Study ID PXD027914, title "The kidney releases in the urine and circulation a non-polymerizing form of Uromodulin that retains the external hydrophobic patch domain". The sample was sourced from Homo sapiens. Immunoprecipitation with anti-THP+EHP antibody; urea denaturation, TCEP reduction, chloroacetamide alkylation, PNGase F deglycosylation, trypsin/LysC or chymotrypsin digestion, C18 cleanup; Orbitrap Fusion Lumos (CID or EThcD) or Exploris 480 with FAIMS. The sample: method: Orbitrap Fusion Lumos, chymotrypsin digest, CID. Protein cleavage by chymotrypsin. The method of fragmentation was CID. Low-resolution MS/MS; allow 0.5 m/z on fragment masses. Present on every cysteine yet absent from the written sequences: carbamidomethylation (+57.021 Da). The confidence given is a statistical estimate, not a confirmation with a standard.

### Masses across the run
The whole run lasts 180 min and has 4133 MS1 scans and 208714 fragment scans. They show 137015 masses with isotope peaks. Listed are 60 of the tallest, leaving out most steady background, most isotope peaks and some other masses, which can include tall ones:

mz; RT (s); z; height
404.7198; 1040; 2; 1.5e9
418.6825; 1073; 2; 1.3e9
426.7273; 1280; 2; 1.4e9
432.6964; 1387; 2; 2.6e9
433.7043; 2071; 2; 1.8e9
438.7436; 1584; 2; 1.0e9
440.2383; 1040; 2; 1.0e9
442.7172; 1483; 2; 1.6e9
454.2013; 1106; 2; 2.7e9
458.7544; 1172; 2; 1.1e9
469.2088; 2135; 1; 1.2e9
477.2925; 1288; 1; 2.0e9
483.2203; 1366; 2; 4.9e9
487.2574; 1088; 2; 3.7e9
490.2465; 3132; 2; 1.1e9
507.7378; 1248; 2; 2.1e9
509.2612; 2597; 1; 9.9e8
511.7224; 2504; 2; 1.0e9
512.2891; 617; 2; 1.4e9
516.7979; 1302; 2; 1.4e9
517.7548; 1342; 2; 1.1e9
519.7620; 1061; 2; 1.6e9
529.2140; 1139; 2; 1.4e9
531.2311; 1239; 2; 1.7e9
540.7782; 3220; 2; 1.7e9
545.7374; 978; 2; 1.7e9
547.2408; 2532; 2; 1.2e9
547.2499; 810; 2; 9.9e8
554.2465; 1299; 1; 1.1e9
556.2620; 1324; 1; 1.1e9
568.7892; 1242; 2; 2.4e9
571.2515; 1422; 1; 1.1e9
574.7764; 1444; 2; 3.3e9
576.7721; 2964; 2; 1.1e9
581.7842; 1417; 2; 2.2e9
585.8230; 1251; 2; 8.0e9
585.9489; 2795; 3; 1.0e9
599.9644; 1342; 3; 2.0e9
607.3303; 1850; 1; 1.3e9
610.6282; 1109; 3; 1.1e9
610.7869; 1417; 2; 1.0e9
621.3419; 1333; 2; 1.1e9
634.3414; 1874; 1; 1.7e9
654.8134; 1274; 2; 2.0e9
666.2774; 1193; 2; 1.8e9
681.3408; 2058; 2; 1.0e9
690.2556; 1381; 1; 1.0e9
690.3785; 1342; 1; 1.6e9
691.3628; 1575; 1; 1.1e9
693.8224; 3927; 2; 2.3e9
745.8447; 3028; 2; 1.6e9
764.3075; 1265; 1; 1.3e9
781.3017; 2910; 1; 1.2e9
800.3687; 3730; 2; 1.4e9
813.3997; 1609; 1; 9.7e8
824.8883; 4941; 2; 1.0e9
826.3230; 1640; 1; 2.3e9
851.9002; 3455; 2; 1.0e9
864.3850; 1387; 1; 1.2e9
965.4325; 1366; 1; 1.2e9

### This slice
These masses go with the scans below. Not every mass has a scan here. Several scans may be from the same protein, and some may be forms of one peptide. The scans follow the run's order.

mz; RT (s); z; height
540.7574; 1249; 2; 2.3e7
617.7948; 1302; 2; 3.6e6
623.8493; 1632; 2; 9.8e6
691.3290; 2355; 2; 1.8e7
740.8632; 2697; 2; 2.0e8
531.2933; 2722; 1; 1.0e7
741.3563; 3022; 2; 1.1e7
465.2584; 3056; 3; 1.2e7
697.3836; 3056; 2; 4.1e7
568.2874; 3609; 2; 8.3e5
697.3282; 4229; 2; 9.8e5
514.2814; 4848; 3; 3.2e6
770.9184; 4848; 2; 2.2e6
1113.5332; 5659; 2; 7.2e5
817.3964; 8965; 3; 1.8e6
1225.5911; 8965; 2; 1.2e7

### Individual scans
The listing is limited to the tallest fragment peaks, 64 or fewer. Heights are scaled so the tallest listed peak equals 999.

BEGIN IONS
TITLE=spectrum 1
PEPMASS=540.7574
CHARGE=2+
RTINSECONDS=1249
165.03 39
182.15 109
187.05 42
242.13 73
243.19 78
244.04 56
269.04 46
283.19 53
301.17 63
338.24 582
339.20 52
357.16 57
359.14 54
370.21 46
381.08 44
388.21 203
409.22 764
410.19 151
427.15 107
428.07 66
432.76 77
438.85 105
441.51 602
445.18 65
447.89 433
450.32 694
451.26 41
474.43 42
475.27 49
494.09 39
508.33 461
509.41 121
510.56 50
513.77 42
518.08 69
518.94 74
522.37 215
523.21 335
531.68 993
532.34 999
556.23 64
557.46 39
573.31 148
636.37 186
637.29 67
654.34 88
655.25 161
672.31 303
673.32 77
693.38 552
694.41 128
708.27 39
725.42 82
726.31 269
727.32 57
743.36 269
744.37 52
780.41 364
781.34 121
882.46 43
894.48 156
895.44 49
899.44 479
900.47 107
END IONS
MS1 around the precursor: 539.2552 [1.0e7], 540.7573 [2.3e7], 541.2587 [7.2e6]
Explained peaks: 182.15 [y1 +Y]; 338.24 [y2 +R]; 409.22 [y3 +A]; 508.33 [y4 +V]; 636.37 [y5 +Q]; 693.38 [y6 +G]; 780.41 [y7 +S]; 894.48 [y8 +N]; 447.89 [y8 2+]; 187.05 [b2 +DA]; 301.17 [b3 +N]; 388.21 [b4 +S]; 445.18 [b5 +G]; 573.31 [b6 +Q]; 672.31 [b7 +V]; 743.36 [b8 +A]; 899.44 [b9 +R]; 450.32 [b9 2+]; 165.03 [y1-NH3]; 438.85 [y8-H2O 2+]; 283.19 [b3-H2O]; 370.21 [b4-H2O]; 427.15 [b5-H2O]; 556.23 [b6-NH3]; 654.34 [b7-H2O]; 655.25 [b7-NH3]; 725.42 [b8-H2O]; 726.31 [b8-NH3]; 882.46 [b9-NH3]; 531.68 [p-H2O 2+]; 410.19 [y3 M+1]; 509.41 [y4 M+1]; 637.29 [y5 M+1]; 673.32 [b7 M+1]; 694.41 [y6 M+1]; 727.32 [b8-NH3 M+1]; 744.37 [b8 M+1]; 781.34 [y7 M+1]; 895.44 [y8 M+1]; 900.47 [b9 M+1]
Best candidate: DANSGQVARY
Conf.: 99%
From: Collagen alpha-1(XVIII) chain (COL18A1, P39060)

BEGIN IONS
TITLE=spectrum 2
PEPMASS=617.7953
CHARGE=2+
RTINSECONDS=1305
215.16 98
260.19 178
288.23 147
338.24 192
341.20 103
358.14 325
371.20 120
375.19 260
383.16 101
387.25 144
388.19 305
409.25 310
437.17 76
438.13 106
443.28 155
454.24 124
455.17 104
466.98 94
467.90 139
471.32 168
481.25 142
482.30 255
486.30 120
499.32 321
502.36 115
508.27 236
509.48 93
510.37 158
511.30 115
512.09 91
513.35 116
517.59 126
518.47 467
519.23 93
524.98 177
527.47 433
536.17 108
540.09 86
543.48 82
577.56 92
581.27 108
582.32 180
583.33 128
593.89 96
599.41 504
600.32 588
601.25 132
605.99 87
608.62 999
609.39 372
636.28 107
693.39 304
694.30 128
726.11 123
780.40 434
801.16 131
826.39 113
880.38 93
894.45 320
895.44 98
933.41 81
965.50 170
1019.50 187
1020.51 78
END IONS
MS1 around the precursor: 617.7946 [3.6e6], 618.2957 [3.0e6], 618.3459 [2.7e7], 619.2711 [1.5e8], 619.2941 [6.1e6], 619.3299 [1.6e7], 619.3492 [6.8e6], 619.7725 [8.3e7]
Relative to scan 1, this peptide measures about 154.08 Da heavier. The peaks in common include scan 1's y2, y3, y4, y5, y6, y7 and y8. Shifted by that mass, divided by the ion's charge: scan 1's b2 to 341.20 (b4 here), b3 to 455.17 (b5 here), b5 to 599.41 (b7 here), b7 to 826.39 (b9 here), b9 2+ to 527.47 (b11 2+ here).
Explained peaks: 338.24 [y2 +RY]; 409.25 [y3 +A]; 508.27 [y4 +V]; 636.28 [y5 +Q]; 693.39 [y6 +G]; 780.40 [y7 +S]; 894.45 [y8 +N]; 965.50 [y9 +A]; 341.20 [b4]; 455.17 [b5 +N]; 599.41 [b7 +SG]; 826.39 [b9 +QV]; 527.47 [b11 2+ +AR]; 437.17 [b5-H2O]; 438.13 [b5-NH3]; 581.27 [b7-H2O]; 582.32 [b7-NH3]; 880.38 [b10-NH3]; 608.62 [p-H2O 2+]; 694.30 [y6 M+1]; 895.44 [y8 M+1]
Best candidate: GPDANSGQVARY
Conf.: 99%
From: Collagen alpha-1(XVIII) chain (COL18A1, P39060)

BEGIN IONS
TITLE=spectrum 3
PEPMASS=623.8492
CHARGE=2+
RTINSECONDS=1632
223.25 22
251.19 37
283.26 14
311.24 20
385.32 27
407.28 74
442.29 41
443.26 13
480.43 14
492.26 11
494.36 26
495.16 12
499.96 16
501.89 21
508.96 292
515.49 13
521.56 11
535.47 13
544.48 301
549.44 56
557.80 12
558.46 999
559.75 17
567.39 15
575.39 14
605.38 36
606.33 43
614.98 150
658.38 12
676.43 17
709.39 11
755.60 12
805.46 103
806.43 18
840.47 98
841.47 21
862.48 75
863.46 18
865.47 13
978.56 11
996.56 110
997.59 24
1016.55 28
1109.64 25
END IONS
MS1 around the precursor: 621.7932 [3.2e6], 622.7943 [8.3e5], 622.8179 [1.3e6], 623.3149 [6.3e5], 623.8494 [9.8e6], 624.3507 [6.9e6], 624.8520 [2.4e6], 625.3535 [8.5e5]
Explained peaks: 385.32 [y4]; 442.29 [y5 +G]; 840.47 [y9]; 996.56 [y10 +R]; 1109.64 [y11 +I]; 251.19 [b2 +HI]; 407.28 [b3 +R]; 676.43 [b6 +PAT]; 805.46 [b7 +E]; 862.48 [b8 +G]; 1016.55 [b10 +PG]; 508.96 [b10 2+]; 558.46 [b11 2+ +V]; 223.25 [a2]; 614.98 [p-H2O 2+]; 443.26 [y5 M+1]; 806.43 [b7 M+1]; 841.47 [y9 M+1]; 863.46 [b8 M+1]; 997.59 [y10 M+1]
Best candidate: HIRPATEGPGVL
Conf.: 99%
From: Collagen alpha-1(XVIII) chain (COL18A1, P39060)

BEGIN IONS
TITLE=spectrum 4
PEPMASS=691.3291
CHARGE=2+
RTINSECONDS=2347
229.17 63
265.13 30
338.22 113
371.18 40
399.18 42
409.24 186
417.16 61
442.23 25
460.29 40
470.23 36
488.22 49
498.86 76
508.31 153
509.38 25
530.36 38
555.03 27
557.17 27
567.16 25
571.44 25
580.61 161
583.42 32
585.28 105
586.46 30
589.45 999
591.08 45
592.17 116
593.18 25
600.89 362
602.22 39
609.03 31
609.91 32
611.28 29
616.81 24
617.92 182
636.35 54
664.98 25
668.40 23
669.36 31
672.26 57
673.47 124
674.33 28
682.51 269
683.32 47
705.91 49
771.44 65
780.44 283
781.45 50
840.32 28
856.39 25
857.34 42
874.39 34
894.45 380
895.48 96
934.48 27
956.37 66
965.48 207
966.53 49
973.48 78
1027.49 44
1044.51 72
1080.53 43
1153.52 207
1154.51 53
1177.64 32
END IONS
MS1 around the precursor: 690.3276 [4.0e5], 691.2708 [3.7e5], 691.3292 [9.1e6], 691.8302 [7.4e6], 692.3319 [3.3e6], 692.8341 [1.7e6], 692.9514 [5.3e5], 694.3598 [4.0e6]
Relative to scan 2, the neutral mass is about 147.07 Da heavier. The peaks in common include scan 2's y2, y3, y4, y5, y7, y8 and y9. Moved by the same mass, divided by the ion's charge: that scan's b4 to 488.22 (b5 here), b5 to 602.22 (b6 here), b9 to 973.48 (b10 here), b11 2+ to 600.89 (b12 2+ here).
Explained peaks: 338.22 [y2 +RY]; 409.24 [y3 +A]; 508.31 [y4 +V]; 636.35 [y5 +Q]; 780.44 [y7 +SG]; 894.45 [y8 +N]; 965.48 [y9 +A]; 1080.53 [y10 +D]; 1177.64 [y11 +P]; 589.45 [y11 2+]; 617.92 [y12 2+ +G]; 417.16 [b4]; 488.22 [b5 +A]; 602.22 [b6 +N]; 874.39 [b9 +SGQ]; 973.48 [b10 +V]; 1044.51 [b11 +A]; 600.89 [b12 2+ +R]; 399.18 [b4-H2O]; 470.23 [b5-H2O]; 585.28 [b6-NH3]; 672.26 [b7-NH3]; 856.39 [b9-H2O]; 857.34 [b9-NH3]; 956.37 [b10-NH3]; 1027.49 [b11-NH3]; 460.29 [a5]; 682.51 [p-H2O 2+]; 509.38 [y4 M+1]; 586.46 [b6-NH3 M+1]; 781.45 [y7 M+1]; 895.48 [y8 M+1]; 966.53 [y9 M+1]
Best candidate: FGPDANSGQVARY
Conf.: 99%
From: Collagen alpha-1(XVIII) chain (COL18A1, P39060)

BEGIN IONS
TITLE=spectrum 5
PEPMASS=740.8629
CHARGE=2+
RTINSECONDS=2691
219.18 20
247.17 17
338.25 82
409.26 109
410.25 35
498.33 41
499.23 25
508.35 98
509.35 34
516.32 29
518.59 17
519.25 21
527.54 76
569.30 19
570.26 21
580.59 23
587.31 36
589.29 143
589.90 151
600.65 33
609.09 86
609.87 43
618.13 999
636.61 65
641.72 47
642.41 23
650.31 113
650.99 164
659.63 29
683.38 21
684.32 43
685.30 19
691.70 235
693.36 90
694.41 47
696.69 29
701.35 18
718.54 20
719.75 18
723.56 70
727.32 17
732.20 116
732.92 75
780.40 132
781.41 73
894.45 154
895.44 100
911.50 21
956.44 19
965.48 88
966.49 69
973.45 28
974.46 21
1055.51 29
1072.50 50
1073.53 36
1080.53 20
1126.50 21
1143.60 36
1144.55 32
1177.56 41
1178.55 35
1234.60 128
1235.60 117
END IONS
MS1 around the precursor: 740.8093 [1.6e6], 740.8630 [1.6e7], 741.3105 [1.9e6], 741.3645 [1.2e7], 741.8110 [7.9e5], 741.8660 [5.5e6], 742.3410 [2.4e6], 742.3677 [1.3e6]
Compared with scan 4, this peptide measures about 99.07 Da heavier. Shared peaks include that scan's y4, y7, y8, y9, y10, y11, y11 2+ and y12 2+. Shifted by that mass: scan 4's b4 to 516.32 (b5 here), b5 to 587.31 (b6 here), b6 to 701.35 (b7 here), b9 to 973.45 (b10 here), b10 to 1072.50 (b11 here).
Explained peaks: 338.25 [y2 +RY]; 409.26 [y3 +A]; 508.35 [y4 +V]; 693.36 [y6 +GQ]; 780.40 [y7 +S]; 894.45 [y8 +N]; 965.48 [y9 +A]; 1080.53 [y10 +D]; 1177.56 [y11 +P]; 589.29 [y11 2+]; 1234.60 [y12 +G]; 618.13 [y12 2+]; 691.70 [y13 2+ +F]; 247.17 [b2 +VF]; 516.32 [b5 +GPD]; 587.31 [b6 +A]; 701.35 [b7 +N]; 973.45 [b10 +SGQ]; 1072.50 [b11 +V]; 1143.60 [b12 +A]; 650.31 [b13 2+ +R]; 498.33 [b5-H2O]; 569.30 [b6-H2O]; 570.26 [b6-NH3]; 683.38 [b7-H2O]; 684.32 [b7-NH3]; 956.44 [b10-NH3]; 1055.51 [b11-NH3]; 1126.50 [b12-NH3]; 219.18 [a2]; 732.20 [p-H2O 2+]; 410.25 [y3 M+1]; 509.35 [y4 M+1]; 685.30 [b7-NH3 M+1]; 694.41 [y6 M+1]; 781.41 [y7 M+1]; 895.44 [y8 M+1]; 966.49 [y9 M+1]; 974.46 [b10 M+1]; 1073.53 [b11 M+1]; 1144.55 [b12 M+1]; 1178.55 [y11 M+1]; 1235.60 [y12 M+1]
Best candidate: VFGPDANSGQVARY
Conf.: 99%
From: Collagen alpha-1(XVIII) chain (COL18A1, P39060)

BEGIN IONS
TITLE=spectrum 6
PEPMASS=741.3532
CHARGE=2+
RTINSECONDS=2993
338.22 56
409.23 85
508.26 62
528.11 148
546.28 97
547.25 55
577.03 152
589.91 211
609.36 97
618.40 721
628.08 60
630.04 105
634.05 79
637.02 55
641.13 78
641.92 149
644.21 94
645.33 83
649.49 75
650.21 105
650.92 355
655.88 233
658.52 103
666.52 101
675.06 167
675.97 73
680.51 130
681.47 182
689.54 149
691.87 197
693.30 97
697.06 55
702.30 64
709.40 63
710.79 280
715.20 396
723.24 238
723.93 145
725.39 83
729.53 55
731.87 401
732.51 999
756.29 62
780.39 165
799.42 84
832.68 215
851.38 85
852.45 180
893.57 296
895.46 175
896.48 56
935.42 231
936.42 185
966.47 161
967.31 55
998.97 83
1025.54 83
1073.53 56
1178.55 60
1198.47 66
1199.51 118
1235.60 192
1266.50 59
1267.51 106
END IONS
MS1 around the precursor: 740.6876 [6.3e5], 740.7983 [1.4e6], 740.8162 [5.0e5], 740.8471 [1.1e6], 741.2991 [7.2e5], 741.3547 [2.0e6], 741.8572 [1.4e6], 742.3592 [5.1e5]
Relative to scan 5, this peptide measures about 0.98 Da heavier. Shared peaks include scan 5's y2, y3, y4, y6, y7 and y13 2+.
Explained peaks: 338.22 [y2 +RY]; 409.23 [y3 +A]; 508.26 [y4 +V]; 693.30 [y6 +GQ]; 780.39 [y7 +S]; 895.46 [y8 +N[Deamidated]]; 966.47 [y9 +A]; 1178.55 [y11 +PD]; 589.91 [y11 2+]; 1235.60 [y12 +G]; 691.87 [y13 2+ +F]; 702.30 [b7]; 1073.53 [b11]; 650.92 [b13 2+ +AR]; 618.40 [y12 2+ or y5-H2O]; 732.51 [p-H2O 2+]; 896.48 [y8 M+1]; 967.31 [y9 M+1]
Best candidate: VFGPDAN[Deamidated]SGQVARY
Conf.: 99%
From: Collagen alpha-1(XVIII) chain (COL18A1, P39060)

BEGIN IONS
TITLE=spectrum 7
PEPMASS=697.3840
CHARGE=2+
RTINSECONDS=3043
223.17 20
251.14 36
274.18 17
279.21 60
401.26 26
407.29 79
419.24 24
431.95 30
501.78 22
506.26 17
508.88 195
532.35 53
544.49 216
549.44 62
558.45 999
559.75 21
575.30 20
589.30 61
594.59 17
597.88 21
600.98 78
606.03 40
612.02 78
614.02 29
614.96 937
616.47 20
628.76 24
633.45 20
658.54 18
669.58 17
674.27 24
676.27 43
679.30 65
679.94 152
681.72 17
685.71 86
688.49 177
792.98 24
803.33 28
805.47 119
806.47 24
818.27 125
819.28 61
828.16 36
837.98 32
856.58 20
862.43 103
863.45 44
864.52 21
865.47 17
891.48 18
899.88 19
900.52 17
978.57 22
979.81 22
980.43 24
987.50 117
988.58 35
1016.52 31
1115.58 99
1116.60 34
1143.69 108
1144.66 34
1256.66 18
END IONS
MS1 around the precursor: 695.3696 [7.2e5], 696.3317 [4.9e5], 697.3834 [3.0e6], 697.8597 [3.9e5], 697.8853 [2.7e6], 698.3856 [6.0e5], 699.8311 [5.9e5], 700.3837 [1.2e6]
Relative to scan 3, this peptide measures about 147.07 Da heavier. The peaks in common include scan 3's b2, b3, b6, b7, b8, b10 and b10 2+. Moved by the same mass: scan 3's y4 to 532.35 (y5 here), y5 to 589.30 (y6 here), y9 to 987.50 (y10 here), y10 to 1143.69 (y11 here).
Explained peaks: 279.21 [y2 +LF]; 532.35 [y5 +PGV]; 589.30 [y6 +G]; 987.50 [y10]; 1143.69 [y11 +R]; 251.14 [b2 +HI]; 407.29 [b3 +R]; 575.30 [b5 +PA]; 676.27 [b6 +T]; 805.47 [b7 +E]; 862.43 [b8 +G]; 1016.52 [b10 +PG]; 508.88 [b10 2+]; 1115.58 [b11 +V]; 614.96 [b12 2+ +L]; 223.17 [a2]; 558.45 [b11 2+ or b5-NH3]; 688.49 [p-H2O 2+]; 806.47 [b7 M+1]; 863.45 [b8 M+1]; 1116.60 [b11 M+1]; 1144.66 [y11 M+1]
Best candidate: HIRPATEGPGVLF
Conf.: 99%
From: Collagen alpha-1(XVIII) chain (COL18A1, P39060)

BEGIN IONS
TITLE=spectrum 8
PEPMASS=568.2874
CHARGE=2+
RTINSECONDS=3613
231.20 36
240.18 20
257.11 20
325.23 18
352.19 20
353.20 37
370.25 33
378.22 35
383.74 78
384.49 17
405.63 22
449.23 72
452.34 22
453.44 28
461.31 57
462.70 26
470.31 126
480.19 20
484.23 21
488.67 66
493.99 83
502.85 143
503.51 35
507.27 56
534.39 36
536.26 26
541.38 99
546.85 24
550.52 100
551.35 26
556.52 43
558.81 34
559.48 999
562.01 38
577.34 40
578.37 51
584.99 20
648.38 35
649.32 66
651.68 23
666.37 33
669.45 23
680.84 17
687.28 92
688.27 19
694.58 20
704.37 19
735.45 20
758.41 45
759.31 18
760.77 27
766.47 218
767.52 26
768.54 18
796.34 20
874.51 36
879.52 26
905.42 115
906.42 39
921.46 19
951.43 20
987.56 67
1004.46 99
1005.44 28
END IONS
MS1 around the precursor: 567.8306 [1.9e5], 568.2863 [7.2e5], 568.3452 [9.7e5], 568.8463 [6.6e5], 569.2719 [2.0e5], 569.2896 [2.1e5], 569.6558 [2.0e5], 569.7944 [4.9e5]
Explained peaks: 231.20 [y2 +VL]; 378.22 [y3 +M[Oxidation]]; 449.23 [y4 +A]; 577.34 [y5 +Q]; 648.38 [y6 +A]; 687.28 [b7]; 758.41 [b8 +A]; 905.42 [b9 +M[Oxidation]]; 1004.46 [b10 +V]; 470.31 [b5-H2O]; 541.38 [b6-H2O]; 669.45 [b7-H2O]; 987.56 [b10-NH3]; 559.48 [p-H2O 2+]; 688.27 [b7 M+1]; 759.31 [b8 M+1]; 906.42 [b9 M+1]; 1005.44 [b10 M+1]
Best candidate: AITDSAQAM[Oxidation]VL
Conf.: 99%
From: Collagen alpha-1(XVIII) chain (COL18A1, P39060)

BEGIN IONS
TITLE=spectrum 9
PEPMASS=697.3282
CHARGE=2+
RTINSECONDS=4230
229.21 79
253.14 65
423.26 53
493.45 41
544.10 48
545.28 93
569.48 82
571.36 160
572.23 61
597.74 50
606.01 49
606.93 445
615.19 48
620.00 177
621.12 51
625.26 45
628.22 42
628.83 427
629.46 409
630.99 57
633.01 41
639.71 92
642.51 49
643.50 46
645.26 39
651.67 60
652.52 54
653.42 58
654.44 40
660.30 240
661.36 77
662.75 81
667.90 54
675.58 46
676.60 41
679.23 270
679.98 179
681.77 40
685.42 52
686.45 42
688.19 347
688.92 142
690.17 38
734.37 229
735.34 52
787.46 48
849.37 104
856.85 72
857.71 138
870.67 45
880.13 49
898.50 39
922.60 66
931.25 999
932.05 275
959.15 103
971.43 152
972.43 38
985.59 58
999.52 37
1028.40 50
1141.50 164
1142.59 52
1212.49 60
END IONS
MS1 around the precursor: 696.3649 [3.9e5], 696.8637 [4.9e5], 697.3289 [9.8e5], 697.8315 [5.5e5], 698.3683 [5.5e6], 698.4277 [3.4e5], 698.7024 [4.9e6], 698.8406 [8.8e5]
Explained peaks: 253.14 [y2 +AY]; 423.26 [y4 +GL]; 734.37 [y7 +PDV]; 849.37 [y8 +D]; 545.28 [b5]; 660.30 [b6 +D]; 971.43 [b9 +PDV]; 1028.40 [b10 +G]; 1141.50 [b11 +L]; 1212.49 [b12 +A]; 688.19 [p-H2O 2+]; 661.36 [b6 M+1]; 735.34 [y7 M+1]; 972.43 [b9 M+1]; 1142.59 [b11 M+1]
Best candidate: VTQTDDPDVGLAY
Conf.: 99%
From: Collagen alpha-1(XVIII) chain (COL18A1, P39060)

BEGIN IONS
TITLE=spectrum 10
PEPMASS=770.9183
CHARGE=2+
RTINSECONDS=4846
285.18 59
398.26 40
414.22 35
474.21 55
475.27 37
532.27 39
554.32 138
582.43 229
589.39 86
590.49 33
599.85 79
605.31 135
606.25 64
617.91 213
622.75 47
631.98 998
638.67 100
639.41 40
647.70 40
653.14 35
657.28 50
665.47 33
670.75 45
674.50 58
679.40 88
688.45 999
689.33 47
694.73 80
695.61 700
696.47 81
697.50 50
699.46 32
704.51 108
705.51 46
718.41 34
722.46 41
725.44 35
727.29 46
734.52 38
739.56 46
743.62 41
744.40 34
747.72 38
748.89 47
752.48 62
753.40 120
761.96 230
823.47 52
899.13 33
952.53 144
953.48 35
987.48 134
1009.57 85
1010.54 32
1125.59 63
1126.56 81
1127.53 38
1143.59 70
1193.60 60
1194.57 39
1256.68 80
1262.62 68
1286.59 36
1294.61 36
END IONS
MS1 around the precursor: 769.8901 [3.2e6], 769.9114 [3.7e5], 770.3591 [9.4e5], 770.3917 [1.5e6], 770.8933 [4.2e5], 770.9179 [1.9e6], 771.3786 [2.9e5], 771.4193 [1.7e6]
Against scan 7, the neutral mass is about 147.07 Da heavier. Recurring here: scan 7's y5, y6, y10 and y11. Moved by the same mass: that scan's b2 to 398.26 (b3 here), b3 to 554.32 (b4 here), b5 to 722.46 (b6 here), b6 to 823.47 (b7 here), b7 to 952.53 (b8 here).
Explained peaks: 532.27 [y5]; 589.39 [y6 +G]; 718.41 [y7 +E]; 987.48 [y10 +PAT]; 1143.59 [y11 +R]; 1256.68 [y12 +I]; 285.18 [b2 +FH]; 398.26 [b3 +I]; 554.32 [b4 +R]; 722.46 [b6 +PA]; 823.47 [b7 +T]; 952.53 [b8 +E]; 1009.57 [b9 +G]; 582.43 [b11 2+ +PG]; 1262.62 [b12 +V]; 631.98 [b12 2+]; 1125.59 [y11-H2O]; 1126.56 [y11-NH3]; 704.51 [b6-H2O]; 679.40 [b13-H2O 2+]; 688.45 [b13 2+ or y13-H2O 2+]; 761.96 [p-H2O 2+]; 590.49 [y6 M+1]; 953.48 [b8 M+1]; 1010.54 [b9 M+1]; 1127.53 [y11-NH3 M+1]
Best candidate: FHIRPATEGPGVLF
Conf.: 99%
From: Collagen alpha-1(XVIII) chain (COL18A1, P39060)

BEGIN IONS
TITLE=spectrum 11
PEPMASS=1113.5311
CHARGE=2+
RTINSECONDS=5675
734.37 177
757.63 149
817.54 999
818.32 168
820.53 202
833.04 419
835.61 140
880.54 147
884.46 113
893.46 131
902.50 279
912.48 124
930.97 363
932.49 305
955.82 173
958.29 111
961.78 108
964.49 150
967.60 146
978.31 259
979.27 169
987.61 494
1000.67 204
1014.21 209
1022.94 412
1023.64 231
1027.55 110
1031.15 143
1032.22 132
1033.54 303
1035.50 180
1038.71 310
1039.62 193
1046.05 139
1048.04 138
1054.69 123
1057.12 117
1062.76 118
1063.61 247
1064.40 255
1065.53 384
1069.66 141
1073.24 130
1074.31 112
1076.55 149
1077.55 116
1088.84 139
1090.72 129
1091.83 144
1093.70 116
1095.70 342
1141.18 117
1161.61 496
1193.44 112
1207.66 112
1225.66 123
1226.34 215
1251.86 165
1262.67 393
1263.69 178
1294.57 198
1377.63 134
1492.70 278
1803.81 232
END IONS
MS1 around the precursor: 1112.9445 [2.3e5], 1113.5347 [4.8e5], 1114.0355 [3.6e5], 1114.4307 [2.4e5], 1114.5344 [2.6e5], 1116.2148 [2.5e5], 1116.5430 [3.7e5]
Relative to scan 9, the neutral mass is about 832.41 Da heavier. Recurring here: scan 9's y7. Moved by the same mass: scan 9's b5 to 1377.63 (b13 here), b6 to 1492.70 (b14 here), b9 to 1803.81 (b17 here).
Explained peaks: 734.37 [y7]; 964.49 [y9 +DD]; 1065.53 [y10 +T]; 1193.44 [y11 +Q]; 1294.57 [y12 +T]; 932.49 [b9]; 1033.54 [b10 +T]; 1161.61 [b11 +Q]; 1262.67 [b12 +T]; 1377.63 [b13 +D]; 1492.70 [b14 +D]; 1803.81 [b17 +PDV]; 1263.69 [b12 M+1]
Best candidate: LGDPPPQQVTQTDDPDVGLAY
Conf.: 90%
From: Collagen alpha-1(XVIII) chain (COL18A1, P39060)

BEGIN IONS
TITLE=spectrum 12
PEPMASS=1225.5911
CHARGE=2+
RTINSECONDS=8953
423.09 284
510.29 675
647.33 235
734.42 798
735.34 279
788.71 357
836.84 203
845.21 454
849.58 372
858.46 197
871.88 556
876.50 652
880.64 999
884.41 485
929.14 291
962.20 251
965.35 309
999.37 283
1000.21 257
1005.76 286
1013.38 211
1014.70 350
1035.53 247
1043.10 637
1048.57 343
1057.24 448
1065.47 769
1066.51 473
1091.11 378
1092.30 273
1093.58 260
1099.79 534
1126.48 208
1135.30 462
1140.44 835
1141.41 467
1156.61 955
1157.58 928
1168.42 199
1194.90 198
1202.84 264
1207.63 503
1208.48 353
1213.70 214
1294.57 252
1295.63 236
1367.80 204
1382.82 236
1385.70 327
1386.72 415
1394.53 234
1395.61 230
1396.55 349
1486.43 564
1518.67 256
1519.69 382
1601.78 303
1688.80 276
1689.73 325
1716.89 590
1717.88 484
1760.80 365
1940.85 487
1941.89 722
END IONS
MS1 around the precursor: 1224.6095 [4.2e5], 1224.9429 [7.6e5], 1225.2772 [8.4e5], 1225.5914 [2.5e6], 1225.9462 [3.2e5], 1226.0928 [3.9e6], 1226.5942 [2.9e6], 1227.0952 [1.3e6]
Against scan 11, this peptide measures about 224.12 Da heavier. The peaks in common include that scan's y7, y10 and y12. Shifted by that mass: scan 11's b9 to 1156.61 (b11 here), b11 to 1385.70 (b13 here), b13 to 1601.78 (b15 here), b14 to 1716.89 (b16 here).
Explained peaks: 423.09 [y4]; 734.42 [y7 +PDV]; 849.58 [y8 +D]; 1065.47 [y10 +TD]; 1294.57 [y12 +TQ]; 1940.85 [y18]; 510.29 [b5]; 1156.61 [b11]; 1385.70 [b13 +TQ]; 1601.78 [b15 +TD]; 1716.89 [b16 +D]; 1367.80 [b13-H2O]; 1688.80 [a16]; 735.34 [y7 M+1]; 1066.51 [y10 M+1]; 1295.63 [y12 M+1]; 1717.88 [b16 M+1]; 1941.89 [y18 M+1]
Best candidate: [Gln->pyro-Glu]-QLLGDPPPQQVTQTDDPDVGLAY
Conf.: 90%
From: Collagen alpha-1(XVIII) chain (COL18A1, P39060)

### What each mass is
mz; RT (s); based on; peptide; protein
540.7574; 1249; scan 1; DANSGQVARY; COL18A1
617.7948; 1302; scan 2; GPDANSGQVARY; COL18A1
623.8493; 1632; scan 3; HIRPATEGPGVL; COL18A1
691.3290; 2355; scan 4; FGPDANSGQVARY; COL18A1
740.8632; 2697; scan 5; VFGPDANSGQVARY; COL18A1
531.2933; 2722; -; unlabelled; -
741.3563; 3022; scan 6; VFGPDAN[Deamidated]SGQVARY; COL18A1
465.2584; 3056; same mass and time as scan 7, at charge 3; HIRPATEGPGVLF; COL18A1
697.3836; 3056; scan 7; HIRPATEGPGVLF; COL18A1
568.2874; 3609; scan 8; AITDSAQAM[Oxidation]VL; COL18A1
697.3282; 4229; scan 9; VTQTDDPDVGLAY; COL18A1
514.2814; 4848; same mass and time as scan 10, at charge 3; FHIRPATEGPGVLF; COL18A1
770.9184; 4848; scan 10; FHIRPATEGPGVLF; COL18A1
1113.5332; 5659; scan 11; LGDPPPQQVTQTDDPDVGLAY; COL18A1
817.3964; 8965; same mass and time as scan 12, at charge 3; [Gln->pyro-Glu]-QLLGDPPPQQVTQTDDPDVGLAY; COL18A1
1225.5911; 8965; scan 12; [Gln->pyro-Glu]-QLLGDPPPQQVTQTDDPDVGLAY; COL18A1

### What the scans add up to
- Scans 1, 2, 3, 4, 5, 6, 7, 8, 9, 10, 11 and 12: 11 peptides of Collagen alpha-1(XVIII) chain (COL18A1, P39060). These scans cover residues 461-497 and 511-535 of its 1754 residues.